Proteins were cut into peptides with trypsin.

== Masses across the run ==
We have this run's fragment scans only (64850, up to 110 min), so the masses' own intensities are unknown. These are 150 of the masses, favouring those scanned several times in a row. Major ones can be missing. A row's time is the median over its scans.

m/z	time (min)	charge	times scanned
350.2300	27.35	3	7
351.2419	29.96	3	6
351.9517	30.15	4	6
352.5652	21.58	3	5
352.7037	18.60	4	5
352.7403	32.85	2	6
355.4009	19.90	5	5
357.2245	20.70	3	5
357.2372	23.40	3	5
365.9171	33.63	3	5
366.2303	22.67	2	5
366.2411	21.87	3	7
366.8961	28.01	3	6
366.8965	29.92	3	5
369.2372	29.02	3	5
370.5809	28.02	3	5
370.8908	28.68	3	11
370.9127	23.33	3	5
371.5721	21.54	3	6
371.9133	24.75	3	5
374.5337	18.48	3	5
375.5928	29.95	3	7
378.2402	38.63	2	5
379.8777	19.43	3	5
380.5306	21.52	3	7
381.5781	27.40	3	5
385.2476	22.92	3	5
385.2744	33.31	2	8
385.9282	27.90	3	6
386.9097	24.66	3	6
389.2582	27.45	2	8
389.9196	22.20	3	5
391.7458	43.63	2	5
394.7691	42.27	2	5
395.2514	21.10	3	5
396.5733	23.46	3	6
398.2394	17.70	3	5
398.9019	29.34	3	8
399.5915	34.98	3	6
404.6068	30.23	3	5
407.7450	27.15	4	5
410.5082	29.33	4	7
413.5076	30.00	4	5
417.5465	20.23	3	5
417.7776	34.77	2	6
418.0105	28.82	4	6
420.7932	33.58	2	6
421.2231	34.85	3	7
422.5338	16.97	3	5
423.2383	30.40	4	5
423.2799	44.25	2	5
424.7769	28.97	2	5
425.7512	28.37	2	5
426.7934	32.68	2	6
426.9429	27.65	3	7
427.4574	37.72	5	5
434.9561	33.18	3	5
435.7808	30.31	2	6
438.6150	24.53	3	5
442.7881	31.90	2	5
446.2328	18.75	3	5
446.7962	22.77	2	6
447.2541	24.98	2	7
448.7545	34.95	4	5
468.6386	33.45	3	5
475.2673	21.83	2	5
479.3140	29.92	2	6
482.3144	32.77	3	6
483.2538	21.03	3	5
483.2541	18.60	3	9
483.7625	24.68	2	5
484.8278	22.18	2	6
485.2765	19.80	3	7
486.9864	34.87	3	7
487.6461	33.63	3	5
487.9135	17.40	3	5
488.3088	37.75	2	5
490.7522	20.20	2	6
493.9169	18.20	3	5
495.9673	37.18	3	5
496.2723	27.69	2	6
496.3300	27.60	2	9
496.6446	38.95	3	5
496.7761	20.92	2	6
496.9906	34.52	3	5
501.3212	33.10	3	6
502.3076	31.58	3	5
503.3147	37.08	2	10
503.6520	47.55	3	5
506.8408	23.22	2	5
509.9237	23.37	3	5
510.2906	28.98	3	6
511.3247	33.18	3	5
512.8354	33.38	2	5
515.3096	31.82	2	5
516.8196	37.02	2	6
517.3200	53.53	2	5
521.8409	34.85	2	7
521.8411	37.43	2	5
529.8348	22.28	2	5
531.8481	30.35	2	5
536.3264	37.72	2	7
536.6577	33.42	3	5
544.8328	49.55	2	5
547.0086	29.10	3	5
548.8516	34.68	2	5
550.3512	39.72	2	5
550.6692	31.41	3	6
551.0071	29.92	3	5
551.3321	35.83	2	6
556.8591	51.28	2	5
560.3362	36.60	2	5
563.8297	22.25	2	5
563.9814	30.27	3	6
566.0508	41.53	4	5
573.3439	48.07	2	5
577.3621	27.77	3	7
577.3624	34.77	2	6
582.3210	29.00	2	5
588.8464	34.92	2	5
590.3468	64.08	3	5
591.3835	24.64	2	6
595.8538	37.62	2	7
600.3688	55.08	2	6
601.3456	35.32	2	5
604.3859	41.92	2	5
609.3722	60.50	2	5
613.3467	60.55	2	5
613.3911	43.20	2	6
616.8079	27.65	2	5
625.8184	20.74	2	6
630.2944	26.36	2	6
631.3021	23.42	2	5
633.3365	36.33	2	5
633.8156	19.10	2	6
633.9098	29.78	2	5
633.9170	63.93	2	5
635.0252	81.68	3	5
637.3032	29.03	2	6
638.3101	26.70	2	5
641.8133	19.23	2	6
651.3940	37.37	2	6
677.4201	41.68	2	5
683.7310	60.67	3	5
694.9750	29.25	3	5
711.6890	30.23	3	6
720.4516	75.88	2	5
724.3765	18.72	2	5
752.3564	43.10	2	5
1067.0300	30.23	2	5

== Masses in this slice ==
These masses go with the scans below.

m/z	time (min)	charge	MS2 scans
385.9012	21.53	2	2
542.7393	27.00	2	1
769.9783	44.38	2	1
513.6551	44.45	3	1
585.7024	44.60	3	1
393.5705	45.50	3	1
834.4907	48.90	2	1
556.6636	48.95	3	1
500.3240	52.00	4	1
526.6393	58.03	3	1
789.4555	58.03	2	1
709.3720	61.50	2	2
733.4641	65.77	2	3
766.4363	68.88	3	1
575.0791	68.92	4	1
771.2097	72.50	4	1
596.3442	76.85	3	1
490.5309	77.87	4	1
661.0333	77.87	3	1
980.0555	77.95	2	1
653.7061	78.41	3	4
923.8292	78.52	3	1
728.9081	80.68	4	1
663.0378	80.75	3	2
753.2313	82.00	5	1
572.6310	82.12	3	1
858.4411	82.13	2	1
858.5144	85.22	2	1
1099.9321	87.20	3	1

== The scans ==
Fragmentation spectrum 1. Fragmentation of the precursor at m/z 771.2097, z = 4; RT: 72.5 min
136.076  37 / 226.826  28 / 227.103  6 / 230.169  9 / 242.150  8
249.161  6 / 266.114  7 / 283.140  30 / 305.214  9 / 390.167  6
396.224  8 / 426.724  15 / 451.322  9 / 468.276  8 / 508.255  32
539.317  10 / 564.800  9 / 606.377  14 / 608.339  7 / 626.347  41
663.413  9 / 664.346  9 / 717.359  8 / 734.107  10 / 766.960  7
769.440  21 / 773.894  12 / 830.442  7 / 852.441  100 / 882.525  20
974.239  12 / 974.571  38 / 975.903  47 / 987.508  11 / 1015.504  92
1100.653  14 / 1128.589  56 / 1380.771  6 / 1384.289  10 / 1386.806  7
Top candidate: [TMTpro]-STLYLPDTAK[TMTpro]EELEK[TMTpro]K[TMTpro] (prob. 90%)
Explained peaks:
136.076  37 "immonium Y" / 226.826  28 "unassigned" / 227.103  6 "unassigned" / 230.169  9 "unassigned" / 242.150  8 "unassigned"
249.161  6 "unassigned" / 266.114  7 "unassigned" / 283.140  30 "unassigned" / 305.214  9 "intact tag" / 390.167  6 "unassigned"
396.224  8 "unassigned" / 426.724  15 "unassigned" / 451.322  9 "y1" / 468.276  8 "unassigned" / 508.255  32 "unassigned"
539.317  10 "unassigned" / 564.800  9 "unassigned" / 606.377  14 "b3" / 608.339  7 "unassigned" / 626.347  41 "unassigned"
663.413  9 "y9^3+" / 664.346  9 "unassigned" / 717.359  8 "unassigned" / 734.107  10 "y11^3+" / 766.960  7 "prec-17^4+"
769.440  21 "b4" / 773.894  12 "unassigned" / 830.442  7 "unassigned" / 852.441  100 "unassigned" / 882.525  20 "b5"
974.239  12 "unassigned" / 974.571  38 "unassigned" / 975.903  47 "unassigned" / 987.508  11 "unassigned" / 1015.504  92 "unassigned"
1100.653  14 "y11^2+" / 1128.589  56 "unassigned" / 1380.771  6 "unassigned" / 1384.289  10 "unassigned" / 1386.806  7 "unassigned"

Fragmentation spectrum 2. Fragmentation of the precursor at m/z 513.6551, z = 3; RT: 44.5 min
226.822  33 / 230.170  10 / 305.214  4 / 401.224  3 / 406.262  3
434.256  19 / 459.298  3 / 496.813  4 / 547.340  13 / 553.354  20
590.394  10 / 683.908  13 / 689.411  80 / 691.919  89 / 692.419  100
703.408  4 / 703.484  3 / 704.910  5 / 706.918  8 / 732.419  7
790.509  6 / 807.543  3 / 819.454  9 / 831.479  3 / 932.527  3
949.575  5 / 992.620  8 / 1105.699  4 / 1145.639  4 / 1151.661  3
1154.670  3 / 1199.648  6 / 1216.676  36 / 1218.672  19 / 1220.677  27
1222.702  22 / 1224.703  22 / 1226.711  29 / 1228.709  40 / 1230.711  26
Top candidate: [TMTpro]-EIGQSIK[TMTpro]R (prob. 99%)
Explained peaks:
226.822  33 "unassigned" / 230.170  10 "unassigned" / 305.214  4 "intact tag" / 401.224  3 "unassigned" / 406.262  3 "a1"
434.256  19 "b1" / 459.298  3 "y5-18^2+" / 496.813  4 "y6^2+" / 547.340  13 "b2" / 553.354  20 "y7^2+"
590.394  10 "y2-17" / 683.908  13 "unassigned" / 689.411  80 "unassigned" / 691.919  89 "unassigned" / 692.419  100 "unassigned"
703.408  4 "unassigned" / 703.484  3 "y3-17" / 704.910  5 "unassigned" / 706.918  8 "unassigned" / 732.419  7 "b4"
790.509  6 "y4-17" / 807.543  3 "y4" / 819.454  9 "b5" / 831.479  3 "unassigned" / 932.527  3 "b6"
949.575  5 "unassigned" / 992.620  8 "y6" / 1105.699  4 "y7" / 1145.639  4 "unassigned" / 1151.661  3 "unassigned"
1154.670  3 "unassigned" / 1199.648  6 "unassigned" / 1216.676  36 "unassigned" / 1218.672  19 "unassigned" / 1220.677  27 "unassigned"
1222.702  22 "unassigned" / 1224.703  22 "unassigned" / 1226.711  29 "unassigned" / 1228.709  40 "unassigned" / 1230.711  26 "unassigned"

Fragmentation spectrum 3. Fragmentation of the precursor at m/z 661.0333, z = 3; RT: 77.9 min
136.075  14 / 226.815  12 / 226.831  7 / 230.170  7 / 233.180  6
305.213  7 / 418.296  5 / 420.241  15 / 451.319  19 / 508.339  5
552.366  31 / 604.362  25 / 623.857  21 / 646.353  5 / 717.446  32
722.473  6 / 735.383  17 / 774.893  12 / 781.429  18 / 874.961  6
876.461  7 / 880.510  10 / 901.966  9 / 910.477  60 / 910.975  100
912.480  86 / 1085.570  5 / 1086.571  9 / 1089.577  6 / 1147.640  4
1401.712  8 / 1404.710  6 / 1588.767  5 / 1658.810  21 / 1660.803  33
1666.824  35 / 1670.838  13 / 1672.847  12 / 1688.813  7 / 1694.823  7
Top candidate: unassigned

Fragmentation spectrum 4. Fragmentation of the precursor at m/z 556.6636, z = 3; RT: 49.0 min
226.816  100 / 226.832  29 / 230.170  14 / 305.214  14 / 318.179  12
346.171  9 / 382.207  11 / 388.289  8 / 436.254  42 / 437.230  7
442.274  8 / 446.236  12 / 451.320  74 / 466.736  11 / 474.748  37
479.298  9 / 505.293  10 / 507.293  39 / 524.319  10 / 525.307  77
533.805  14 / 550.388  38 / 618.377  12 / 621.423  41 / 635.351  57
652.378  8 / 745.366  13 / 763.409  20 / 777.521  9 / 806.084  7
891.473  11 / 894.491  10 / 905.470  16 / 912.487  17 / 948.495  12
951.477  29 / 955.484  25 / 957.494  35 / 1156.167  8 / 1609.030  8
Top candidate: [TMTpro]-MAQQQGVAVK[TMTpro] (prob. 99%)
Explained peaks:
226.816  100 "unassigned" / 226.832  29 "unassigned" / 230.170  14 "unassigned" / 305.214  14 "intact tag" / 318.179  12 "unassigned"
346.171  9 "unassigned" / 382.207  11 "unassigned" / 388.289  8 "unassigned" / 436.254  42 "b1" / 437.230  7 "unassigned"
442.274  8 "unassigned" / 446.236  12 "unassigned" / 451.320  74 "y1" / 466.736  11 "unassigned" / 474.748  37 "unassigned"
479.298  9 "a2" / 505.293  10 "unassigned" / 507.293  39 "b2" / 524.319  10 "unassigned" / 525.307  77 "unassigned"
533.805  14 "unassigned" / 550.388  38 "y2" / 618.377  12 "unassigned" / 621.423  41 "y3" / 635.351  57 "b3"
652.378  8 "unassigned" / 745.366  13 "unassigned" / 763.409  20 "b4" / 777.521  9 "y5" / 806.084  7 "unassigned"
891.473  11 "b5" / 894.491  10 "unassigned" / 905.470  16 "unassigned" / 912.487  17 "unassigned" / 948.495  12 "b6"
951.477  29 "unassigned" / 955.484  25 "unassigned" / 957.494  35 "unassigned" / 1156.167  8 "unassigned" / 1609.030  8 "unassigned"

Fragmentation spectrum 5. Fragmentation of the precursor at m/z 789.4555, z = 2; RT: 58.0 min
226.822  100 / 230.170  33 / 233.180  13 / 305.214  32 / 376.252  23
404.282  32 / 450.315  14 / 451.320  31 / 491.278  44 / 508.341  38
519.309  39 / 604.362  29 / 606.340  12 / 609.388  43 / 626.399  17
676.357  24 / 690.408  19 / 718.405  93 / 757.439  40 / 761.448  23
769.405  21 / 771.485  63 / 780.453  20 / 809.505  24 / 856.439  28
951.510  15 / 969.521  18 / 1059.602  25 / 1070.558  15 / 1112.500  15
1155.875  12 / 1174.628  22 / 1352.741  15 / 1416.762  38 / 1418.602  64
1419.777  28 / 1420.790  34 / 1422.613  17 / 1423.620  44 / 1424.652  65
Top candidate: [TMTpro]-VDSYSITGK[TMTpro] (prob. 99%)
Explained peaks:
226.822  100 "unassigned" / 230.170  33 "unassigned" / 233.180  13 "unassigned" / 305.214  32 "intact tag" / 376.252  23 "unassigned"
404.282  32 "b1" / 450.315  14 "unassigned" / 451.320  31 "y1" / 491.278  44 "unassigned" / 508.341  38 "y2"
519.309  39 "b2" / 604.362  29 "unassigned" / 606.340  12 "b3" / 609.388  43 "y3" / 626.399  17 "unassigned"
676.357  24 "unassigned" / 690.408  19 "unassigned" / 718.405  93 "unassigned" / 757.439  40 "unassigned" / 761.448  23 "unassigned"
769.405  21 "b4" / 771.485  63 "unassigned" / 780.453  20 "prec-18^2+" / 809.505  24 "y5" / 856.439  28 "b5"
951.510  15 "b6-18" / 969.521  18 "b6" / 1059.602  25 "y7" / 1070.558  15 "unassigned" / 1112.500  15 "unassigned"
1155.875  12 "unassigned" / 1174.628  22 "y8" / 1352.741  15 "unassigned" / 1416.762  38 "unassigned" / 1418.602  64 "unassigned"
1419.777  28 "unassigned" / 1420.790  34 "unassigned" / 1422.613  17 "unassigned" / 1423.620  44 "unassigned" / 1424.652  65 "unassigned"

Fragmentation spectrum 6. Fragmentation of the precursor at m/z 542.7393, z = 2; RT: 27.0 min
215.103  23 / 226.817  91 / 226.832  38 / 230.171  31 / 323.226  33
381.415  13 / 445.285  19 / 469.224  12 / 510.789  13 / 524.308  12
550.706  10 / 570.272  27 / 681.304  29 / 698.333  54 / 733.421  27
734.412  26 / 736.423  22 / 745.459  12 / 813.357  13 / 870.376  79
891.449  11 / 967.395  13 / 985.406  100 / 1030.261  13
Top candidate: unassigned

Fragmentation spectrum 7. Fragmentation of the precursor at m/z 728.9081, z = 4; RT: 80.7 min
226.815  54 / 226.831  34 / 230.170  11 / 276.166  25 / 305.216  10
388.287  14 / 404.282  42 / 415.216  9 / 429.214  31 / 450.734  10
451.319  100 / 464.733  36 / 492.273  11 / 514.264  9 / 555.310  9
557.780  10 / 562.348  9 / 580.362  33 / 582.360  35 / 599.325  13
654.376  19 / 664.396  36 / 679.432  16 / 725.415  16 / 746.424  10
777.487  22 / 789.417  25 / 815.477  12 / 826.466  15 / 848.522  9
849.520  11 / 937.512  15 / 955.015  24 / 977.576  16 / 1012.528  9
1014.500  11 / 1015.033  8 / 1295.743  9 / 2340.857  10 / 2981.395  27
Top candidate: [TMTpro]-SYVATSGNLK[TMTpro]EDFAAAVEK[TMTpro] (prob. 99%)
Explained peaks:
226.815  54 "unassigned" / 226.831  34 "unassigned" / 230.170  11 "unassigned" / 276.166  25 "unassigned" / 305.216  10 "intact tag"
388.287  14 "unassigned" / 404.282  42 "unassigned" / 415.216  9 "unassigned" / 429.214  31 "unassigned" / 450.734  10 "unassigned"
451.319  100 "y1" / 464.733  36 "unassigned" / 492.273  11 "unassigned" / 514.264  9 "unassigned" / 555.310  9 "b2"
557.780  10 "unassigned" / 562.348  9 "y2-18" / 580.362  33 "y2" / 582.360  35 "unassigned" / 599.325  13 "unassigned"
654.376  19 "b3" / 664.396  36 "unassigned" / 679.432  16 "y3" / 725.415  16 "b4" / 746.424  10 "unassigned"
777.487  22 "unassigned" / 789.417  25 "unassigned" / 815.477  12 "b10^2+" / 826.466  15 "b5" / 848.522  9 "unassigned"
849.520  11 "unassigned" / 937.512  15 "b12^2+" / 955.015  24 "unassigned" / 977.576  16 "unassigned" / 1012.528  9 "unassigned"
1014.500  11 "unassigned" / 1015.033  8 "unassigned" / 1295.743  9 "unassigned" / 2340.857  10 "unassigned" / 2981.395  27 "unassigned"

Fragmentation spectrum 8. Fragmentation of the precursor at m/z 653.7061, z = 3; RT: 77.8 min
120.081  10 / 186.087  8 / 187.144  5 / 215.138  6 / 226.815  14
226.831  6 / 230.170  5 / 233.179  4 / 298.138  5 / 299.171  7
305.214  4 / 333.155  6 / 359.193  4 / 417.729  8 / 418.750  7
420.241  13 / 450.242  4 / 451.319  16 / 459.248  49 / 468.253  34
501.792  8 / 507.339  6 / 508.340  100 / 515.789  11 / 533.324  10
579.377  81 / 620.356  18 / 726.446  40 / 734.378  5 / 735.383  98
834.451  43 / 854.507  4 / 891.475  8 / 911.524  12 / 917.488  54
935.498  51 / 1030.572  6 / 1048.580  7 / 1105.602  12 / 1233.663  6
Top candidate: [TMTpro]-DLSDVTLGQFAGK[TMTpro] (prob. 99%)
Explained peaks:
120.081  10 "immonium F" / 186.087  8 "int. GQ" / 187.144  5 "int. TL-28" / 215.138  6 "int. TL" / 226.815  14 "unassigned"
226.831  6 "unassigned" / 230.170  5 "unassigned" / 233.179  4 "unassigned" / 298.138  5 "unassigned" / 299.171  7 "int. LGQ"
305.214  4 "intact tag" / 333.155  6 "int. GQF" / 359.193  4 "unassigned" / 417.729  8 "unassigned" / 418.750  7 "unassigned"
420.241  13 "b1" / 450.242  4 "unassigned" / 451.319  16 "y1" / 459.248  49 "unassigned" / 468.253  34 "unassigned"
501.792  8 "unassigned" / 507.339  6 "unassigned" / 508.340  100 "y2" / 515.789  11 "unassigned" / 533.324  10 "b2"
579.377  81 "y3" / 620.356  18 "b3" / 726.446  40 "y4" / 734.378  5 "unassigned" / 735.383  98 "b4"
834.451  43 "b5" / 854.507  4 "y5" / 891.475  8 "unassigned" / 911.524  12 "y6" / 917.488  54 "b6-18"
935.498  51 "b6" / 1030.572  6 "b7-18" / 1048.580  7 "b7" / 1105.602  12 "b8" / 1233.663  6 "b9"

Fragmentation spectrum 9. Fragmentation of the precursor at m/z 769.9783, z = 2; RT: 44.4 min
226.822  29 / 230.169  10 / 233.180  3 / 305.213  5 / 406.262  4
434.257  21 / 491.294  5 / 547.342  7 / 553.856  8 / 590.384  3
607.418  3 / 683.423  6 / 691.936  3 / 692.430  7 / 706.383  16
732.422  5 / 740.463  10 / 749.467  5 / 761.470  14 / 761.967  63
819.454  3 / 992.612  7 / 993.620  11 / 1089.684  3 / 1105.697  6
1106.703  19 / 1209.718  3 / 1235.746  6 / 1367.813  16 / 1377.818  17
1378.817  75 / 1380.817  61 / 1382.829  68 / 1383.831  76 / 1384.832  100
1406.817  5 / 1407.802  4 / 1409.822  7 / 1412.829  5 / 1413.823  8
Same neutral mass as scan 2, in a different charge state and at about the same time. Shared peaks include that scan's b1, b2, b4, b5, y6 and y7.
Top candidate: [TMTpro]-EIGQSIK[TMTpro]R (prob. 90%)
Explained peaks:
226.822  29 "unassigned" / 230.169  10 "unassigned" / 233.180  3 "unassigned" / 305.213  5 "intact tag" / 406.262  4 "a1"
434.257  21 "b1" / 491.294  5 "unassigned" / 547.342  7 "b2" / 553.856  8 "unassigned" / 590.384  3 "y2-17"
607.418  3 "y2" / 683.423  6 "unassigned" / 691.936  3 "unassigned" / 692.430  7 "unassigned" / 706.383  16 "unassigned"
732.422  5 "b4" / 740.463  10 "unassigned" / 749.467  5 "unassigned" / 761.470  14 "prec-17^2+" / 761.967  63 "unassigned"
819.454  3 "b5" / 992.612  7 "y6" / 993.620  11 "unassigned" / 1089.684  3 "unassigned" / 1105.697  6 "y7"
1106.703  19 "unassigned" / 1209.718  3 "unassigned" / 1235.746  6 "unassigned" / 1367.813  16 "unassigned" / 1377.818  17 "unassigned"
1378.817  75 "unassigned" / 1380.817  61 "unassigned" / 1382.829  68 "unassigned" / 1383.831  76 "unassigned" / 1384.832  100 "unassigned"
1406.817  5 "unassigned" / 1407.802  4 "unassigned" / 1409.822  7 "unassigned" / 1412.829  5 "unassigned" / 1413.823  8 "unassigned"

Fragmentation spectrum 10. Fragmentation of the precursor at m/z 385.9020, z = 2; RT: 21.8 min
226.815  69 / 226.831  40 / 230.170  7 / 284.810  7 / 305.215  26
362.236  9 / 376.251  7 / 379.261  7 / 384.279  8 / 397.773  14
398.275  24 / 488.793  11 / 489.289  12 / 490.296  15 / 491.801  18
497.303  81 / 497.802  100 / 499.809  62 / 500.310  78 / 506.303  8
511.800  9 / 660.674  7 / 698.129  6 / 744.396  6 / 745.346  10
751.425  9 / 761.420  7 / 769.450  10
Top candidate: not identified

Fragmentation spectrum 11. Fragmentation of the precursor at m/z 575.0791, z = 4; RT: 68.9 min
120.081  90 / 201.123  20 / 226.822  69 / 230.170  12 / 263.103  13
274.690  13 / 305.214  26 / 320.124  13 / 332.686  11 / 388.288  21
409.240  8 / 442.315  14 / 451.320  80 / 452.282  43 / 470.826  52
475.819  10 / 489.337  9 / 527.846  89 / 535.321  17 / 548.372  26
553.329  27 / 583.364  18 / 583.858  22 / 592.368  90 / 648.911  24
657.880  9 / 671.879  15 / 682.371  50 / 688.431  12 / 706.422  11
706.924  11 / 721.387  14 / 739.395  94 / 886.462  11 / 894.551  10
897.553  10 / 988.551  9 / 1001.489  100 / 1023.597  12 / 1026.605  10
Top candidate: [TMTpro]-FTEGFDIENGK[TMTpro]K[TMTpro] (prob. 99%)
Explained peaks:
120.081  90 "immonium F" / 201.123  20 "unassigned" / 226.822  69 "unassigned" / 230.170  12 "unassigned" / 263.103  13 "int. FD"
274.690  13 "unassigned" / 305.214  26 "intact tag" / 320.124  13 "int. GFD" / 332.686  11 "unassigned" / 388.288  21 "unassigned"
409.240  8 "unassigned" / 442.315  14 "y2^2+" / 451.320  80 "y1" / 452.282  43 "b1" / 470.826  52 "y3^2+"
475.819  10 "unassigned" / 489.337  9 "unassigned" / 527.846  89 "y4^2+" / 535.321  17 "b2-18" / 548.372  26 "unassigned"
553.329  27 "b2" / 583.364  18 "y5-18^2+" / 583.858  22 "y5-17^2+" / 592.368  90 "y5^2+" / 648.911  24 "y6^2+"
657.880  9 "unassigned" / 671.879  15 "unassigned" / 682.371  50 "b3" / 688.431  12 "unassigned" / 706.422  11 "y7^2+"
706.924  11 "y7^2+ 13C" / 721.387  14 "b4-18" / 739.395  94 "b4" / 886.462  11 "b5" / 894.551  10 "unassigned"
897.553  10 "unassigned" / 988.551  9 "unassigned" / 1001.489  100 "b6" / 1023.597  12 "unassigned" / 1026.605  10 "unassigned"

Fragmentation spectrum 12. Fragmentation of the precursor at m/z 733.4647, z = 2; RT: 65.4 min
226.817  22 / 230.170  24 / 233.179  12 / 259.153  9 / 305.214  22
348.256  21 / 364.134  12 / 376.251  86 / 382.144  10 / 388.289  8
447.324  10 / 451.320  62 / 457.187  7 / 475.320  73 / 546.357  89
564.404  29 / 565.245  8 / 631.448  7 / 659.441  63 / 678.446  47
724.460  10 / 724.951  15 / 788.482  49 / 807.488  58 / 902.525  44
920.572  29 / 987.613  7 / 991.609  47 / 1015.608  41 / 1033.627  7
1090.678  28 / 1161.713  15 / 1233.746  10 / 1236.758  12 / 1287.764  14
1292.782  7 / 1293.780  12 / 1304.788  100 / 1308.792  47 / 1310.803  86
Top candidate: [TMTpro]-AVAIENLK[TMTpro] (prob. 99%)
Explained peaks:
226.817  22 "unassigned" / 230.170  24 "unassigned" / 233.179  12 "unassigned" / 259.153  9 "unassigned" / 305.214  22 "intact tag"
348.256  21 "a1" / 364.134  12 "unassigned" / 376.251  86 "b1" / 382.144  10 "unassigned" / 388.289  8 "unassigned"
447.324  10 "a2" / 451.320  62 "y1" / 457.187  7 "unassigned" / 475.320  73 "b2" / 546.357  89 "b3"
564.404  29 "y2" / 565.245  8 "unassigned" / 631.448  7 "a4" / 659.441  63 "b4" / 678.446  47 "y3"
724.460  10 "prec-18^2+" / 724.951  15 "prec-17^2+" / 788.482  49 "b5" / 807.488  58 "y4" / 902.525  44 "b6"
920.572  29 "y5" / 987.613  7 "a7" / 991.609  47 "y6" / 1015.608  41 "b7" / 1033.627  7 "unassigned"
1090.678  28 "y7" / 1161.713  15 "unassigned" / 1233.746  10 "unassigned" / 1236.758  12 "unassigned" / 1287.764  14 "unassigned"
1292.782  7 "unassigned" / 1293.780  12 "unassigned" / 1304.788  100 "unassigned" / 1308.792  47 "unassigned" / 1310.803  86 "unassigned"

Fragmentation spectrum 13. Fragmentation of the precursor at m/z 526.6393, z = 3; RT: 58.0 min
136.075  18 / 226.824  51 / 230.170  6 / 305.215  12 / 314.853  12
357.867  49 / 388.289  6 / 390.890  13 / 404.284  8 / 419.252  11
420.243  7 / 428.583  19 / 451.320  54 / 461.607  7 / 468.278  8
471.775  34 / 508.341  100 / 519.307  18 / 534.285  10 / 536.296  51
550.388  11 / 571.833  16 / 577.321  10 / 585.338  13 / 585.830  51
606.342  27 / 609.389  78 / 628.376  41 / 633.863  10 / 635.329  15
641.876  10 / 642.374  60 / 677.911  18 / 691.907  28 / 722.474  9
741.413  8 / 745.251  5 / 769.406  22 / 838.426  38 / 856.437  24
Same neutral mass as scan 5, in a different charge state and at about the same time. Shared peaks include scan 5's b1, b2, b3, b4, b5, y1, y2 and y3.
Top candidate: [TMTpro]-VDSYSITGK[TMTpro] (prob. 99%)
Explained peaks:
136.075  18 "immonium Y" / 226.824  51 "unassigned" / 230.170  6 "unassigned" / 305.215  12 "intact tag" / 314.853  12 "unassigned"
357.867  49 "unassigned" / 388.289  6 "unassigned" / 390.890  13 "unassigned" / 404.284  8 "b1" / 419.252  11 "unassigned"
420.243  7 "unassigned" / 428.583  19 "unassigned" / 451.320  54 "y1" / 461.607  7 "unassigned" / 468.278  8 "unassigned"
471.775  34 "unassigned" / 508.341  100 "y2" / 519.307  18 "b2" / 534.285  10 "unassigned" / 536.296  51 "unassigned"
550.388  11 "unassigned" / 571.833  16 "unassigned" / 577.321  10 "unassigned" / 585.338  13 "unassigned" / 585.830  51 "unassigned"
606.342  27 "b3" / 609.389  78 "y3" / 628.376  41 "unassigned" / 633.863  10 "unassigned" / 635.329  15 "unassigned"
641.876  10 "unassigned" / 642.374  60 "unassigned" / 677.911  18 "unassigned" / 691.907  28 "unassigned" / 722.474  9 "y4"
741.413  8 "a4" / 745.251  5 "unassigned" / 769.406  22 "b4" / 838.426  38 "b5-18" / 856.437  24 "b5"

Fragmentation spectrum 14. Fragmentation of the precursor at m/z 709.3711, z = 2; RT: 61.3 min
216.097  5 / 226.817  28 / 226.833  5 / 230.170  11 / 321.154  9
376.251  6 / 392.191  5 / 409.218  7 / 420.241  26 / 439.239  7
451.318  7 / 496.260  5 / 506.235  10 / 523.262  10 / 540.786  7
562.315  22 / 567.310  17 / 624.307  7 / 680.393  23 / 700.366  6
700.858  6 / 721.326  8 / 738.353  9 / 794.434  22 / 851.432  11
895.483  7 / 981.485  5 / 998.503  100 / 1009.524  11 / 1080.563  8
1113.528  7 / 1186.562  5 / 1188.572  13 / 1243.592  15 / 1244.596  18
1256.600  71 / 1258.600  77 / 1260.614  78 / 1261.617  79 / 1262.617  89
Top candidate: [TMTpro]-DFLNTNAYR (prob. 99%)
Explained peaks:
216.097  5 "unassigned" / 226.817  28 "unassigned" / 226.833  5 "unassigned" / 230.170  11 "unassigned" / 321.154  9 "y2-17"
376.251  6 "unassigned" / 392.191  5 "y3-17" / 409.218  7 "y3" / 420.241  26 "b1" / 439.239  7 "unassigned"
451.318  7 "unassigned" / 496.260  5 "unassigned" / 506.235  10 "y4-17" / 523.262  10 "y4" / 540.786  7 "unassigned"
562.315  22 "unassigned" / 567.310  17 "b2" / 624.307  7 "y5" / 680.393  23 "b3" / 700.366  6 "prec-18^2+"
700.858  6 "prec-17^2+" / 721.326  8 "y6-17" / 738.353  9 "y6" / 794.434  22 "b4" / 851.432  11 "y7"
895.483  7 "b5" / 981.485  5 "y8-17" / 998.503  100 "y8" / 1009.524  11 "b6" / 1080.563  8 "b7"
1113.528  7 "unassigned" / 1186.562  5 "unassigned" / 1188.572  13 "unassigned" / 1243.592  15 "unassigned" / 1244.596  18 "unassigned"
1256.600  71 "unassigned" / 1258.600  77 "unassigned" / 1260.614  78 "unassigned" / 1261.617  79 "unassigned" / 1262.617  89 "unassigned"

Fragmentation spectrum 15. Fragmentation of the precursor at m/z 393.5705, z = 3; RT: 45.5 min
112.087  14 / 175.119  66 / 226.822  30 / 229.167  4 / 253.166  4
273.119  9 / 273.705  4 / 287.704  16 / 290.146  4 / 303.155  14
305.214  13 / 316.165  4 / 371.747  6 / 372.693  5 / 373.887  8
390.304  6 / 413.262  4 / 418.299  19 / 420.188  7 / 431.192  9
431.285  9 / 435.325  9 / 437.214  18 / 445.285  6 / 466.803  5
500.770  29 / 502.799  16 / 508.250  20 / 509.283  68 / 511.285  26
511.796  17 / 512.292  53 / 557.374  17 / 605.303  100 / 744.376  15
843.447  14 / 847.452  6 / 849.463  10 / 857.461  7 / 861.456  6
Top candidate: [TMTpro]-LRPAFDR (prob. 99%)
Explained peaks:
112.087  14 "immonium R-17" / 175.119  66 "y1" / 226.822  30 "unassigned" / 229.167  4 "unassigned" / 253.166  4 "unassigned"
273.119  9 "y2-17" / 273.705  4 "unassigned" / 287.704  16 "b2^2+" / 290.146  4 "y2" / 303.155  14 "y5^2+"
305.214  13 "intact tag" / 316.165  4 "int. PAF" / 371.747  6 "b4^2+" / 372.693  5 "y6-17^2+" / 373.887  8 "unassigned"
390.304  6 "a1" / 413.262  4 "unassigned" / 418.299  19 "b1" / 420.188  7 "y3-17" / 431.192  9 "int. PAFD"
431.285  9 "unassigned" / 435.325  9 "unassigned" / 437.214  18 "y3" / 445.285  6 "b5^2+" / 466.803  5 "unassigned"
500.770  29 "unassigned" / 502.799  16 "b6^2+" / 508.250  20 "y4" / 509.283  68 "unassigned" / 511.285  26 "unassigned"
511.796  17 "unassigned" / 512.292  53 "unassigned" / 557.374  17 "b2-17" / 605.303  100 "y5" / 744.376  15 "y6-17"
843.447  14 "unassigned" / 847.452  6 "unassigned" / 849.463  10 "unassigned" / 857.461  7 "unassigned" / 861.456  6 "unassigned"

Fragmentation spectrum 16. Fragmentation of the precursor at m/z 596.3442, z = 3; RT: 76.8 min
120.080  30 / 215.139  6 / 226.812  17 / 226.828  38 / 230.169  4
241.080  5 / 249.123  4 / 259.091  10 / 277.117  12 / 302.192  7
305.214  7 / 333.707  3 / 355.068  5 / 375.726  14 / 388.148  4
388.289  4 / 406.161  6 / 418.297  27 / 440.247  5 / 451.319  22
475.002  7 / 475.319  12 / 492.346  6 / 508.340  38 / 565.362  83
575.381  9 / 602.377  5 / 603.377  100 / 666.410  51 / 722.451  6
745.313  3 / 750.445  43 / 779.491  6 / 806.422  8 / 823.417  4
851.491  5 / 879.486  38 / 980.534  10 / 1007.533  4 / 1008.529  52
Top candidate: [TMTpro]-LGQFEELTGGK[TMTpro] (prob. 99%)
Explained peaks:
120.080  30 "immonium F" / 215.139  6 "int. LT" / 226.812  17 "unassigned" / 226.828  38 "unassigned" / 230.169  4 "unassigned"
241.080  5 "int. EE-18" / 249.123  4 "int. FE-28" / 259.091  10 "int. EE" / 277.117  12 "int. FE" / 302.192  7 "unassigned"
305.214  7 "intact tag" / 333.707  3 "y4^2+" / 355.068  5 "unassigned" / 375.726  14 "unassigned" / 388.148  4 "int. FEE-18"
388.289  4 "unassigned" / 406.161  6 "int. FEE" / 418.297  27 "b1" / 440.247  5 "unassigned" / 451.319  22 "y1"
475.002  7 "unassigned" / 475.319  12 "b2" / 492.346  6 "unassigned" / 508.340  38 "y2" / 565.362  83 "y3"
575.381  9 "a3" / 602.377  5 "unassigned" / 603.377  100 "b3" / 666.410  51 "y4" / 722.451  6 "a4"
745.313  3 "unassigned" / 750.445  43 "b4" / 779.491  6 "y5" / 806.422  8 "unassigned" / 823.417  4 "unassigned"
851.491  5 "a5" / 879.486  38 "b5" / 980.534  10 "a6" / 1007.533  4 "unassigned" / 1008.529  52 "b6"

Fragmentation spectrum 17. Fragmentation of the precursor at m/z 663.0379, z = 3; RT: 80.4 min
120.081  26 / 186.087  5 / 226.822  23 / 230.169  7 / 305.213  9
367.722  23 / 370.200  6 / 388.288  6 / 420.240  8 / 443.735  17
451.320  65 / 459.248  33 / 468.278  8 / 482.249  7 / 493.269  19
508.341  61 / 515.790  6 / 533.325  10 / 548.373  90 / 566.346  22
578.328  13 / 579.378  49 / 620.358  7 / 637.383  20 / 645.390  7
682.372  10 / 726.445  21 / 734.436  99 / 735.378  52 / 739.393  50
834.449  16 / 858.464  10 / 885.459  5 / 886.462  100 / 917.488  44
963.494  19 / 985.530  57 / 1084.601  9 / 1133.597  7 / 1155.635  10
Relative to scan 8, the neutral mass is about 28.00 Da heavier. The peaks in common include scan 8's b2, b3, b4, b5, y1, y2, y3 and y4. Moved by the same mass: scan 8's b6 to 963.494, b8 to 1133.597.
Top candidate: [TMTpro]-DLSDVT[Formyl]LGQFAGK[TMTpro] (prob. 90%)
Explained peaks:
120.081  26 "immonium F" / 186.087  5 "unassigned" / 226.822  23 "unassigned" / 230.169  7 "unassigned" / 305.213  9 "intact tag"
367.722  23 "unassigned" / 370.200  6 "unassigned" / 388.288  6 "unassigned" / 420.240  8 "b1" / 443.735  17 "unassigned"
451.320  65 "y1" / 459.248  33 "unassigned" / 468.278  8 "unassigned" / 482.249  7 "unassigned" / 493.269  19 "unassigned"
508.341  61 "y2" / 515.790  6 "unassigned" / 533.325  10 "b2" / 548.373  90 "unassigned" / 566.346  22 "unassigned"
578.328  13 "unassigned" / 579.378  49 "y3" / 620.358  7 "b3" / 637.383  20 "unassigned" / 645.390  7 "unassigned"
682.372  10 "unassigned" / 726.445  21 "y4" / 734.436  99 "unassigned" / 735.378  52 "b4" / 739.393  50 "unassigned"
834.449  16 "b5" / 858.464  10 "unassigned" / 885.459  5 "unassigned" / 886.462  100 "unassigned" / 917.488  44 "unassigned"
963.494  19 "b6" / 985.530  57 "unassigned" / 1084.601  9 "unassigned" / 1133.597  7 "b8" / 1155.635  10 "unassigned"

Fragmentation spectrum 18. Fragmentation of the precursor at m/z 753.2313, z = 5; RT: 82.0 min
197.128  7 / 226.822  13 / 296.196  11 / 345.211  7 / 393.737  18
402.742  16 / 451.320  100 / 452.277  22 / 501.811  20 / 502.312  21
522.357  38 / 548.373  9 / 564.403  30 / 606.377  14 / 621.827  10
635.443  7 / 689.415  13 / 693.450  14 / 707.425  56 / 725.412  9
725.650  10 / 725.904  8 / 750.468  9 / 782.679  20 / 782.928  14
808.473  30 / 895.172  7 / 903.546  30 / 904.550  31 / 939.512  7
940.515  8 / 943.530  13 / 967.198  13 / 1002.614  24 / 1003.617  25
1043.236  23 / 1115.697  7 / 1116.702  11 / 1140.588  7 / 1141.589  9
Top candidate: [TMTpro]-VAHEC[Carbamidomethyl]ILDIRPLK[TMTpro]EETGISELDIAK[TMTpro] (prob. 90%)
Explained peaks:
197.128  7 "unassigned" / 226.822  13 "unassigned" / 296.196  11 "unassigned" / 345.211  7 "unassigned" / 393.737  18 "unassigned"
402.742  16 "unassigned" / 451.320  100 "y1" / 452.277  22 "unassigned" / 501.811  20 "unassigned" / 502.312  21 "unassigned"
522.357  38 "y2" / 548.373  9 "unassigned" / 564.403  30 "unassigned" / 606.377  14 "unassigned" / 621.827  10 "b8^2+"
635.443  7 "y3" / 689.415  13 "unassigned" / 693.450  14 "unassigned" / 707.425  56 "unassigned" / 725.412  9 "unassigned"
725.650  10 "unassigned" / 725.904  8 "unassigned" / 750.468  9 "y4" / 782.679  20 "unassigned" / 782.928  14 "unassigned"
808.473  30 "unassigned" / 895.172  7 "b18^3+" / 903.546  30 "unassigned" / 904.550  31 "unassigned" / 939.512  7 "unassigned"
940.515  8 "unassigned" / 943.530  13 "unassigned" / 967.198  13 "b20^3+" / 1002.614  24 "unassigned" / 1003.617  25 "unassigned"
1043.236  23 "b22^3+" / 1115.697  7 "unassigned" / 1116.702  11 "unassigned" / 1140.588  7 "unassigned" / 1141.589  9 "unassigned"
Likely interfering peptide: [TMTpro]-STLTPVVISNMDEIK[TMTpro] (3+), giving y2 564.403, b3 606.377, y3 693.450, b4 707.425, y4 808.473, b6 903.546, y5 939.512, b7 1002.614, b8 1115.697, y7 1140.588

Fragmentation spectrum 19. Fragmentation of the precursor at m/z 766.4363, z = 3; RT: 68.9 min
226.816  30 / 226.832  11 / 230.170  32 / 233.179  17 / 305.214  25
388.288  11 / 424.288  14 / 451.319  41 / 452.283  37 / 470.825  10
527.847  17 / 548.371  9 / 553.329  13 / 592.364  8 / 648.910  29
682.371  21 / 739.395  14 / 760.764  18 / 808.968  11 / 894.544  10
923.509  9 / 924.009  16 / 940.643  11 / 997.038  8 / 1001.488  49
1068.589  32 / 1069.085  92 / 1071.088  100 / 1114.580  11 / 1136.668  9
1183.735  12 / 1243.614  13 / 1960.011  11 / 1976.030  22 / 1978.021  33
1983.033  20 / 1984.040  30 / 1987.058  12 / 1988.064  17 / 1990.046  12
The same neutral mass as scan 11, in a different charge state and at about the same time. Shared peaks include that scan's b3, b4, b6, y1, y3^2+, y4^2+, y5^2+ and y6^2+.
Top candidate: [TMTpro]-FTEGFDIENGK[TMTpro]K[TMTpro] (prob. 99%)
Explained peaks:
226.816  30 "unassigned" / 226.832  11 "unassigned" / 230.170  32 "unassigned" / 233.179  17 "unassigned" / 305.214  25 "intact tag"
388.288  11 "unassigned" / 424.288  14 "a1" / 451.319  41 "y1" / 452.283  37 "b1" / 470.825  10 "y3^2+"
527.847  17 "y4^2+" / 548.371  9 "unassigned" / 553.329  13 "b2" / 592.364  8 "y5^2+" / 648.910  29 "y6^2+"
682.371  21 "b3" / 739.395  14 "b4" / 760.764  18 "prec-17^3+" / 808.968  11 "unassigned" / 894.544  10 "unassigned"
923.509  9 "y11^2+" / 924.009  16 "y11^2+ 13C" / 940.643  11 "y3" / 997.038  8 "unassigned" / 1001.488  49 "b6"
1068.589  32 "unassigned" / 1069.085  92 "unassigned" / 1071.088  100 "unassigned" / 1114.580  11 "b7" / 1136.668  9 "unassigned"
1183.735  12 "y5" / 1243.614  13 "b8" / 1960.011  11 "unassigned" / 1976.030  22 "unassigned" / 1978.021  33 "unassigned"
1983.033  20 "unassigned" / 1984.040  30 "unassigned" / 1987.058  12 "unassigned" / 1988.064  17 "unassigned" / 1990.046  12 "unassigned"

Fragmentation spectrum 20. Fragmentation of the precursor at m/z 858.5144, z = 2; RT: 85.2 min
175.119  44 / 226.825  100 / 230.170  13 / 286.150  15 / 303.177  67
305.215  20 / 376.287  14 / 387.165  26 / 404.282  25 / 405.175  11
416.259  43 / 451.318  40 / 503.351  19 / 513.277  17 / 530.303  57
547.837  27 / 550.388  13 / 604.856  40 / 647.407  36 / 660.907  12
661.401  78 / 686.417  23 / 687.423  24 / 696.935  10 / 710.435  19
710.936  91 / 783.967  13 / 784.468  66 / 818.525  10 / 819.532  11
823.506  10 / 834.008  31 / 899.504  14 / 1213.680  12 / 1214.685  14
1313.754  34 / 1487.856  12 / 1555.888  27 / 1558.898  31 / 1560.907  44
Top candidate: [TMTpro]-VVTTLPDIAEVVR (prob. 90%)
Explained peaks:
175.119  44 "y1" / 226.825  100 "unassigned" / 230.170  13 "unassigned" / 286.150  15 "unassigned" / 303.177  67 "unassigned"
305.215  20 "intact tag" / 376.287  14 "a1" / 387.165  26 "unassigned" / 404.282  25 "b1" / 405.175  11 "unassigned"
416.259  43 "unassigned" / 451.318  40 "unassigned" / 503.351  19 "b2" / 513.277  17 "unassigned" / 530.303  57 "unassigned"
547.837  27 "unassigned" / 550.388  13 "unassigned" / 604.856  40 "unassigned" / 647.407  36 "unassigned" / 660.907  12 "unassigned"
661.401  78 "unassigned" / 686.417  23 "y6" / 687.423  24 "unassigned" / 696.935  10 "unassigned" / 710.435  19 "unassigned"
710.936  91 "unassigned" / 783.967  13 "unassigned" / 784.468  66 "unassigned" / 818.525  10 "b5" / 819.532  11 "unassigned"
823.506  10 "unassigned" / 834.008  31 "unassigned" / 899.504  14 "unassigned" / 1213.680  12 "y11" / 1214.685  14 "y11 13C"
1313.754  34 "unassigned" / 1487.856  12 "unassigned" / 1555.888  27 "unassigned" / 1558.898  31 "unassigned" / 1560.907  44 "unassigned"

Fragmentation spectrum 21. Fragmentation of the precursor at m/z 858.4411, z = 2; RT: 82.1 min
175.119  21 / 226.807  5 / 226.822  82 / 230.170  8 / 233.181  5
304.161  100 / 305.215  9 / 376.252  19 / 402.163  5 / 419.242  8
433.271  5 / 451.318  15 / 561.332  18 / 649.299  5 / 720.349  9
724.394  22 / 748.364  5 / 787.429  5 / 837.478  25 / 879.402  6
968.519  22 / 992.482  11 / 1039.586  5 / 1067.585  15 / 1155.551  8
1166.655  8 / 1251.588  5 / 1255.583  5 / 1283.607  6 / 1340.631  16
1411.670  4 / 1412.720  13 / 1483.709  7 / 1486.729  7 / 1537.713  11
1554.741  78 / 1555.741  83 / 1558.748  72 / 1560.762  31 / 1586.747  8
Top candidate: [TMTpro]-AGQYLMVVMDER (prob. 99%)
Explained peaks:
175.119  21 "y1" / 226.807  5 "unassigned" / 226.822  82 "unassigned" / 230.170  8 "unassigned" / 233.181  5 "unassigned"
304.161  100 "y2" / 305.215  9 "intact tag" / 376.252  19 "b1" / 402.163  5 "y3-17" / 419.242  8 "unassigned"
433.271  5 "b2" / 451.318  15 "unassigned" / 561.332  18 "b3" / 649.299  5 "y5" / 720.349  9 "unassigned"
724.394  22 "b4" / 748.364  5 "y6" / 787.429  5 "unassigned" / 837.478  25 "b5" / 879.402  6 "y7"
968.519  22 "b6" / 992.482  11 "y8" / 1039.586  5 "a7" / 1067.585  15 "b7" / 1155.551  8 "y9"
1166.655  8 "b8" / 1251.588  5 "unassigned" / 1255.583  5 "unassigned" / 1283.607  6 "y10" / 1340.631  16 "y11"
1411.670  4 "unassigned" / 1412.720  13 "b10" / 1483.709  7 "unassigned" / 1486.729  7 "unassigned" / 1537.713  11 "unassigned"
1554.741  78 "unassigned" / 1555.741  83 "unassigned" / 1558.748  72 "unassigned" / 1560.762  31 "unassigned" / 1586.747  8 "unassigned"

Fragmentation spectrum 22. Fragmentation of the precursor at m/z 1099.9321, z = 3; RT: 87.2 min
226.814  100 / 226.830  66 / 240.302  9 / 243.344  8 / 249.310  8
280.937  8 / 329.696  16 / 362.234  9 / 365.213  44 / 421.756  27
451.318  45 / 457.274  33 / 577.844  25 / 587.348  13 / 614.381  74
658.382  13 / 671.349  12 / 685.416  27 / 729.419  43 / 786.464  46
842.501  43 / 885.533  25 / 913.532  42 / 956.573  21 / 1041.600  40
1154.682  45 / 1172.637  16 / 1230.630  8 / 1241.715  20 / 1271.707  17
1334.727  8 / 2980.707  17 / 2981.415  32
Top candidate: [TMTpro]-GPQAALAQISGLDANSEVVSEAVTAYK[TMTpro] (prob. 99%)
Explained peaks:
226.814  100 "unassigned" / 226.830  66 "unassigned" / 240.302  9 "unassigned" / 243.344  8 "unassigned" / 249.310  8 "unassigned"
280.937  8 "unassigned" / 329.696  16 "unassigned" / 362.234  9 "b1" / 365.213  44 "unassigned" / 421.756  27 "unassigned"
451.318  45 "y1" / 457.274  33 "unassigned" / 577.844  25 "unassigned" / 587.348  13 "b3" / 614.381  74 "y2"
658.382  13 "b4" / 671.349  12 "unassigned" / 685.416  27 "y3" / 729.419  43 "b5" / 786.464  46 "y4"
842.501  43 "b6" / 885.533  25 "y5" / 913.532  42 "b7" / 956.573  21 "y6" / 1041.600  40 "b8"
1154.682  45 "b9" / 1172.637  16 "y8" / 1230.630  8 "unassigned" / 1241.715  20 "b10" / 1271.707  17 "y9"
1334.727  8 "unassigned" / 2980.707  17 "unassigned" / 2981.415  32 "unassigned"

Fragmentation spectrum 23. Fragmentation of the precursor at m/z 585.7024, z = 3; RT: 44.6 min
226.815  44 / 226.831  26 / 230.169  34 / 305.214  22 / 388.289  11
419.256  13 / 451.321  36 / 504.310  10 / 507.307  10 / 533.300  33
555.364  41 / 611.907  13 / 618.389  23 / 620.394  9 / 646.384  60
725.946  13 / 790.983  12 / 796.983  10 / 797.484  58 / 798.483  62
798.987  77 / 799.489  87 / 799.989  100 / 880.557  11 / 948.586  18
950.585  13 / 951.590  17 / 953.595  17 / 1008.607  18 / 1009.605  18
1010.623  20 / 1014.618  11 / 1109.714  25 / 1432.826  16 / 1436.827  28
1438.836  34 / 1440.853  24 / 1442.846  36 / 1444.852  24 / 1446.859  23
Top candidate: [TMTpro]-NNLPEK[TMTpro]K[TMTpro] (prob. 98%)
Explained peaks:
226.815  44 "unassigned" / 226.831  26 "unassigned" / 230.169  34 "unassigned" / 305.214  22 "intact tag" / 388.289  11 "unassigned"
419.256  13 "b1" / 451.321  36 "y1" / 504.310  10 "unassigned" / 507.307  10 "unassigned" / 533.300  33 "b2"
555.364  41 "y4^2+" / 611.907  13 "y5^2+" / 618.389  23 "a3" / 620.394  9 "unassigned" / 646.384  60 "b3"
725.946  13 "unassigned" / 790.983  12 "unassigned" / 796.983  10 "unassigned" / 797.484  58 "unassigned" / 798.483  62 "unassigned"
798.987  77 "unassigned" / 799.489  87 "unassigned" / 799.989  100 "unassigned" / 880.557  11 "unassigned" / 948.586  18 "unassigned"
950.585  13 "unassigned" / 951.590  17 "unassigned" / 953.595  17 "unassigned" / 1008.607  18 "unassigned" / 1009.605  18 "unassigned"
1010.623  20 "unassigned" / 1014.618  11 "unassigned" / 1109.714  25 "y4" / 1432.826  16 "unassigned" / 1436.827  28 "unassigned"
1438.836  34 "unassigned" / 1440.853  24 "unassigned" / 1442.846  36 "unassigned" / 1444.852  24 "unassigned" / 1446.859  23 "unassigned"

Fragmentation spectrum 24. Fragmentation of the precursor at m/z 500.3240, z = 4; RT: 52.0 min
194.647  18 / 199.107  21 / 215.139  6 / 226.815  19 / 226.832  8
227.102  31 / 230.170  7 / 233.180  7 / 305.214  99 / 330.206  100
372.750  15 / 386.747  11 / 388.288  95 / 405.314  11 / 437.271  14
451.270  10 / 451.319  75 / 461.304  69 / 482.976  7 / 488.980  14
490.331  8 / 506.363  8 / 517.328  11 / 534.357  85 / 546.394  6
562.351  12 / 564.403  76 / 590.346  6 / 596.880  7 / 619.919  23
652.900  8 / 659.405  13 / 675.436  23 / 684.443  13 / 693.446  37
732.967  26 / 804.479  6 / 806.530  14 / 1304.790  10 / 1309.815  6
Top candidate: TK[TMTpro]PEK[TMTpro]LELK[TMTpro] (prob. 99%)
Explained peaks:
194.647  18 "unassigned" / 199.107  21 "unassigned" / 215.139  6 "unassigned" / 226.815  19 "unassigned" / 226.832  8 "unassigned"
227.102  31 "unassigned" / 230.170  7 "unassigned" / 233.180  7 "unassigned" / 305.214  99 "intact tag" / 330.206  100 "unassigned"
372.750  15 "unassigned" / 386.747  11 "unassigned" / 388.288  95 "unassigned" / 405.314  11 "unassigned" / 437.271  14 "unassigned"
451.270  10 "unassigned" / 451.319  75 "y1" / 461.304  69 "unassigned" / 482.976  7 "unassigned" / 488.980  14 "y7^3+"
490.331  8 "unassigned" / 506.363  8 "a2" / 517.328  11 "b2-17" / 534.357  85 "b2" / 546.394  6 "y2-18"
562.351  12 "unassigned" / 564.403  76 "y2" / 590.346  6 "unassigned" / 596.880  7 "b5^2+" / 619.919  23 "y5^2+"
652.900  8 "unassigned" / 659.405  13 "int. K[TMTpro]PE" / 675.436  23 "y3-18" / 684.443  13 "y6^2+" / 693.446  37 "y3"
732.967  26 "y7^2+" / 804.479  6 "int. EK[TMTpro]LE" / 806.530  14 "y4" / 1304.790  10 "unassigned" / 1309.815  6 "unassigned"

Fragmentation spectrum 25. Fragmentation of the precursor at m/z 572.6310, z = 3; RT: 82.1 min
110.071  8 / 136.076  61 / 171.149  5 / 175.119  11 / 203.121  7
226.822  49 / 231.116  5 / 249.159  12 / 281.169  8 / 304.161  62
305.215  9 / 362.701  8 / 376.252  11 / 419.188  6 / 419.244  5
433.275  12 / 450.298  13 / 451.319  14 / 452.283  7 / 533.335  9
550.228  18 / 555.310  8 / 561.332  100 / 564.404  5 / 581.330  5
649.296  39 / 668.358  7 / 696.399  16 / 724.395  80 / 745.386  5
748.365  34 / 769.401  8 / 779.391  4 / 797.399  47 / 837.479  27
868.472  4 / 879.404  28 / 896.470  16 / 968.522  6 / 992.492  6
The same neutral mass as scan 21, in a different charge state and at about the same time. Recurring here: that scan's b5, b6, y1, y2, y5, y6, y7 and y8.
Top candidate: [TMTpro]-AGQYLMVVMDER (prob. 99%)
Explained peaks:
110.071  8 "unassigned" / 136.076  61 "immonium Y" / 171.149  5 "unassigned" / 175.119  11 "y1" / 203.121  7 "int. MV-28"
226.822  49 "unassigned" / 231.116  5 "int. MV" / 249.159  12 "unassigned" / 281.169  8 "unassigned" / 304.161  62 "y2"
305.215  9 "intact tag" / 362.701  8 "unassigned" / 376.252  11 "b1" / 419.188  6 "y3" / 419.244  5 "unassigned"
433.275  12 "b2" / 450.298  13 "unassigned" / 451.319  14 "unassigned" / 452.283  7 "unassigned" / 533.335  9 "a3"
550.228  18 "y4" / 555.310  8 "unassigned" / 561.332  100 "b3" / 564.404  5 "unassigned" / 581.330  5 "unassigned"
649.296  39 "y5" / 668.358  7 "unassigned" / 696.399  16 "a4" / 724.395  80 "b4" / 745.386  5 "unassigned"
748.365  34 "y6" / 769.401  8 "unassigned" / 779.391  4 "unassigned" / 797.399  47 "unassigned" / 837.479  27 "b5"
868.472  4 "unassigned" / 879.404  28 "y7" / 896.470  16 "unassigned" / 968.522  6 "b6" / 992.492  6 "y8"

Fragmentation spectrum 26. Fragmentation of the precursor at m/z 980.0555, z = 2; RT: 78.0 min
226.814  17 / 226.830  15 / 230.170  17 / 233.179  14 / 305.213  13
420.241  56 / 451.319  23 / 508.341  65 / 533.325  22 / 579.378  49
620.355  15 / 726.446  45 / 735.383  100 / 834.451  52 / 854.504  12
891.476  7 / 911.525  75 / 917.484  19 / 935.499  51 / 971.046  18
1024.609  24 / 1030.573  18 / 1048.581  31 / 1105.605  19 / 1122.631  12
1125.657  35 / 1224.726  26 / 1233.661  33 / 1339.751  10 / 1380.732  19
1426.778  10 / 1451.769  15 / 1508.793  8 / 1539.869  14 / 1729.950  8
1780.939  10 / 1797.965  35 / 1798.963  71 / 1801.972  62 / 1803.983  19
The same neutral mass as scan 8, at another charge and at about the same time. Shared peaks include scan 8's b8, b9, y1, y2, y3, y4, y5 and y6.
Top candidate: [TMTpro]-DLSDVTLGQFAGK[TMTpro] (prob. 99%)
Explained peaks:
226.814  17 "unassigned" / 226.830  15 "unassigned" / 230.170  17 "unassigned" / 233.179  14 "unassigned" / 305.213  13 "intact tag"
420.241  56 "b1" / 451.319  23 "y1" / 508.341  65 "y2" / 533.325  22 "b2" / 579.378  49 "y3"
620.355  15 "b3" / 726.446  45 "y4" / 735.383  100 "b4" / 834.451  52 "b5" / 854.504  12 "y5"
891.476  7 "unassigned" / 911.525  75 "y6" / 917.484  19 "b6-18" / 935.499  51 "b6" / 971.046  18 "prec-18^2+"
1024.609  24 "y7" / 1030.573  18 "b7-18" / 1048.581  31 "b7" / 1105.605  19 "b8" / 1122.631  12 "unassigned"
1125.657  35 "y8" / 1224.726  26 "y9" / 1233.661  33 "b9" / 1339.751  10 "y10" / 1380.732  19 "b10"
1426.778  10 "y11" / 1451.769  15 "b11" / 1508.793  8 "b12" / 1539.869  14 "y12" / 1729.950  8 "unassigned"
1780.939  10 "unassigned" / 1797.965  35 "unassigned" / 1798.963  71 "unassigned" / 1801.972  62 "unassigned" / 1803.983  19 "unassigned"

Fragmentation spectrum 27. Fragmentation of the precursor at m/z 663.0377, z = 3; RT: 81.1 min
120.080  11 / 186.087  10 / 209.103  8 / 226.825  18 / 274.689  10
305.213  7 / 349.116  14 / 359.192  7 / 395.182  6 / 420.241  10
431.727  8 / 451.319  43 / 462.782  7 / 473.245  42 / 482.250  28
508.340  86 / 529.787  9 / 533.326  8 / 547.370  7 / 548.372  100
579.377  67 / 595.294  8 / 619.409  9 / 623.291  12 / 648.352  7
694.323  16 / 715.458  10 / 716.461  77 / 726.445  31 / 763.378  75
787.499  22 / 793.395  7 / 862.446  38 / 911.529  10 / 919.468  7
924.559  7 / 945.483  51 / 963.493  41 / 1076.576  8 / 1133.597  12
Same precursor as scan 17. A modification may sit on another residue here, which would move the fragments between the two sites. Shared peaks include scan 17's b1, b2, b6, b8, y1, y2, y3 and y4.
Top candidate: [TMTpro]-DLS[Formyl]DVTLGQFAGK[TMTpro] (prob. 90%)
Explained peaks:
120.080  11 "immonium F" / 186.087  10 "int. GQ" / 209.103  8 "unassigned" / 226.825  18 "unassigned" / 274.689  10 "unassigned"
305.213  7 "intact tag" / 349.116  14 "unassigned" / 359.192  7 "unassigned" / 395.182  6 "unassigned" / 420.241  10 "b1"
431.727  8 "unassigned" / 451.319  43 "y1" / 462.782  7 "unassigned" / 473.245  42 "unassigned" / 482.250  28 "unassigned"
508.340  86 "y2" / 529.787  9 "unassigned" / 533.326  8 "b2" / 547.370  7 "unassigned" / 548.372  100 "unassigned"
579.377  67 "y3" / 595.294  8 "unassigned" / 619.409  9 "unassigned" / 623.291  12 "unassigned" / 648.352  7 "b3"
694.323  16 "unassigned" / 715.458  10 "unassigned" / 716.461  77 "unassigned" / 726.445  31 "y4" / 763.378  75 "b4"
787.499  22 "unassigned" / 793.395  7 "unassigned" / 862.446  38 "b5" / 911.529  10 "y6" / 919.468  7 "unassigned"
924.559  7 "unassigned" / 945.483  51 "b6-18" / 963.493  41 "b6" / 1076.576  8 "b7" / 1133.597  12 "b8"

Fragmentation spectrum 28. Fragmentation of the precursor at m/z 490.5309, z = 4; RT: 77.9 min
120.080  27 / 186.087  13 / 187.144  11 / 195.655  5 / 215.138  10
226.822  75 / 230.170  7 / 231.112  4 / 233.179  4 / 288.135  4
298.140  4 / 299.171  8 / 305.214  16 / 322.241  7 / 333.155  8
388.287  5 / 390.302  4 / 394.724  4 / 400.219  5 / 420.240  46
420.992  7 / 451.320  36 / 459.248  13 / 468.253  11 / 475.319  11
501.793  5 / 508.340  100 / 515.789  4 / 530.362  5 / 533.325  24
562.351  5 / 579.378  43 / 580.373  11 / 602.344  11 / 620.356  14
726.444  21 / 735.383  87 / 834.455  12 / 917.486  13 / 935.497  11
Same neutral mass as scan 26, in a different charge state and at about the same time. Shared peaks include scan 26's b3, b4, b5, b6, y1, y2, y3 and y4.
Top candidate: [TMTpro]-DLSDVTLGQFAGK[TMTpro] (prob. 99%)
Explained peaks:
120.080  27 "immonium F" / 186.087  13 "int. GQ" / 187.144  11 "int. TL-28" / 195.655  5 "unassigned" / 215.138  10 "int. TL"
226.822  75 "unassigned" / 230.170  7 "unassigned" / 231.112  4 "unassigned" / 233.179  4 "unassigned" / 288.135  4 "unassigned"
298.140  4 "unassigned" / 299.171  8 "int. LGQ" / 305.214  16 "intact tag" / 322.241  7 "unassigned" / 333.155  8 "int. GQF"
388.287  5 "unassigned" / 390.302  4 "unassigned" / 394.724  4 "unassigned" / 400.219  5 "int. TLGQ" / 420.240  46 "b1"
420.992  7 "unassigned" / 451.320  36 "y1" / 459.248  13 "unassigned" / 468.253  11 "unassigned" / 475.319  11 "unassigned"
501.793  5 "unassigned" / 508.340  100 "y2" / 515.789  4 "unassigned" / 530.362  5 "unassigned" / 533.325  24 "b2"
562.351  5 "y3-17" / 579.378  43 "y3" / 580.373  11 "unassigned" / 602.344  11 "b3-18" / 620.356  14 "b3"
726.444  21 "y4" / 735.383  87 "b4" / 834.455  12 "b5" / 917.486  13 "b6-18" / 935.497  11 "b6"

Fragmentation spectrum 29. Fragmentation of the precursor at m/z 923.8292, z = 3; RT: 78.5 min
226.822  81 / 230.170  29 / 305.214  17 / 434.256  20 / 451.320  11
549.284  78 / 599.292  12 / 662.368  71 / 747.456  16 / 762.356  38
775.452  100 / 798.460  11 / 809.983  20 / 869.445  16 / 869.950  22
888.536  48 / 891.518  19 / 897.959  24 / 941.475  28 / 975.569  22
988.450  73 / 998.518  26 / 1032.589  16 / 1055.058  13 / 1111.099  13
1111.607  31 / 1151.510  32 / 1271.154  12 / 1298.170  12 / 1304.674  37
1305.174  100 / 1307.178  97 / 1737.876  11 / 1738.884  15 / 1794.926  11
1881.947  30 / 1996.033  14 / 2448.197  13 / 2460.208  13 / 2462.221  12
Top candidate: [TMTpro]-EDLLISGPGK[TMTpro]YPEYNFYR (prob. 99%)
Explained peaks:
226.822  81 "unassigned" / 230.170  29 "unassigned" / 305.214  17 "intact tag" / 434.256  20 "b1" / 451.320  11 "unassigned"
549.284  78 "b2" / 599.292  12 "y4" / 662.368  71 "b3" / 747.456  16 "a4" / 762.356  38 "y5"
775.452  100 "b4" / 798.460  11 "unassigned" / 809.983  20 "b10^2+" / 869.445  16 "y11^2+" / 869.950  22 "y11^2+ 13C"
888.536  48 "b5" / 891.518  19 "b11^2+" / 897.959  24 "y12^2+" / 941.475  28 "y13^2+" / 975.569  22 "b6"
988.450  73 "y7" / 998.518  26 "unassigned" / 1032.589  16 "b7" / 1055.058  13 "unassigned" / 1111.099  13 "y16^2+"
1111.607  31 "y16^2+ 13C" / 1151.510  32 "y8" / 1271.154  12 "unassigned" / 1298.170  12 "b17^2+" / 1304.674  37 "unassigned"
1305.174  100 "unassigned" / 1307.178  97 "unassigned" / 1737.876  11 "y11" / 1738.884  15 "y11 13C" / 1794.926  11 "y12"
1881.947  30 "y13" / 1996.033  14 "unassigned" / 2448.197  13 "unassigned" / 2460.208  13 "unassigned" / 2462.221  12 "unassigned"

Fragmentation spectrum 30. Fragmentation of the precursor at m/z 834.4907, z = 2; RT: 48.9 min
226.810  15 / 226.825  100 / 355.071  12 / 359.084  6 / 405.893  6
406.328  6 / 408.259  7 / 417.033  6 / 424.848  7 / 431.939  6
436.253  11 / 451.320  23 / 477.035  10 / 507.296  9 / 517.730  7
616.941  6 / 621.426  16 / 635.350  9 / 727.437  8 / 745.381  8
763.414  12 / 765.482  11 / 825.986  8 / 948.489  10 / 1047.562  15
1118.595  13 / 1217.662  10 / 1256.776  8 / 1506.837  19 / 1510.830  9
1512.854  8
The same neutral mass as scan 4, at another charge and at about the same time. The peaks in common include scan 4's b1, b2, b3, b4, b6, y1 and y3.
Top candidate: [TMTpro]-MAQQQGVAVK[TMTpro] (prob. 99%)
Explained peaks:
226.810  15 "unassigned" / 226.825  100 "unassigned" / 355.071  12 "unassigned" / 359.084  6 "unassigned" / 405.893  6 "unassigned"
406.328  6 "unassigned" / 408.259  7 "a1" / 417.033  6 "unassigned" / 424.848  7 "unassigned" / 431.939  6 "unassigned"
436.253  11 "b1" / 451.320  23 "y1" / 477.035  10 "unassigned" / 507.296  9 "b2" / 517.730  7 "unassigned"
616.941  6 "unassigned" / 621.426  16 "y3" / 635.350  9 "b3" / 727.437  8 "unassigned" / 745.381  8 "unassigned"
763.414  12 "b4" / 765.482  11 "unassigned" / 825.986  8 "prec-17^2+" / 948.489  10 "b6" / 1047.562  15 "b7"
1118.595  13 "b8" / 1217.662  10 "b9" / 1256.776  8 "unassigned" / 1506.837  19 "unassigned" / 1510.830  9 "unassigned"
1512.854  8 "unassigned"

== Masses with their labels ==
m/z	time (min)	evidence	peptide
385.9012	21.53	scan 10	unknown
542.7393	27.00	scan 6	unknown
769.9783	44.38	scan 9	[TMTpro]-EIGQSIK[TMTpro]R
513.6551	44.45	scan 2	[TMTpro]-EIGQSIK[TMTpro]R
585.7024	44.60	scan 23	[TMTpro]-NNLPEK[TMTpro]K[TMTpro]
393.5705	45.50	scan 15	[TMTpro]-LRPAFDR
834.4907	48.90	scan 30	[TMTpro]-MAQQQGVAVK[TMTpro]
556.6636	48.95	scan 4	[TMTpro]-MAQQQGVAVK[TMTpro]
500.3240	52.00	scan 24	TK[TMTpro]PEK[TMTpro]LELK[TMTpro]
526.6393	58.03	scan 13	[TMTpro]-VDSYSITGK[TMTpro]
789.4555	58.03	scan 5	[TMTpro]-VDSYSITGK[TMTpro]
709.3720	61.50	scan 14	[TMTpro]-DFLNTNAYR
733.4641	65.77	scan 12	[TMTpro]-AVAIENLK[TMTpro]
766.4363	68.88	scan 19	[TMTpro]-FTEGFDIENGK[TMTpro]K[TMTpro]
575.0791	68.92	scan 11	[TMTpro]-FTEGFDIENGK[TMTpro]K[TMTpro]
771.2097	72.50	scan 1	[TMTpro]-STLYLPDTAK[TMTpro]EELEK[TMTpro]K[TMTpro]
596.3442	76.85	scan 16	[TMTpro]-LGQFEELTGGK[TMTpro]
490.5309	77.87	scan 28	[TMTpro]-DLSDVTLGQFAGK[TMTpro]
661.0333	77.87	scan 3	unknown
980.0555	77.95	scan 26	[TMTpro]-DLSDVTLGQFAGK[TMTpro]
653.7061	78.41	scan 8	[TMTpro]-DLSDVTLGQFAGK[TMTpro]
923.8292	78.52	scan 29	[TMTpro]-EDLLISGPGK[TMTpro]YPEYNFYR
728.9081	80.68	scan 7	[TMTpro]-SYVATSGNLK[TMTpro]EDFAAAVEK[TMTpro]
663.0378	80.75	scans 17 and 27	[TMTpro]-DLS[Formyl]DVTLGQFAGK[TMTpro]
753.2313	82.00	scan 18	[TMTpro]-VAHEC[Carbamidomethyl]ILDIRPLK[TMTpro]EETGISELDIAK[TMTpro]
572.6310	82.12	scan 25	[TMTpro]-AGQYLMVVMDER
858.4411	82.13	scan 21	[TMTpro]-AGQYLMVVMDER
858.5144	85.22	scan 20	[TMTpro]-VVTTLPDIAEVVR
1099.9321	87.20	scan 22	[TMTpro]-GPQAALAQISGLDANSEVVSEAVTAYK[TMTpro]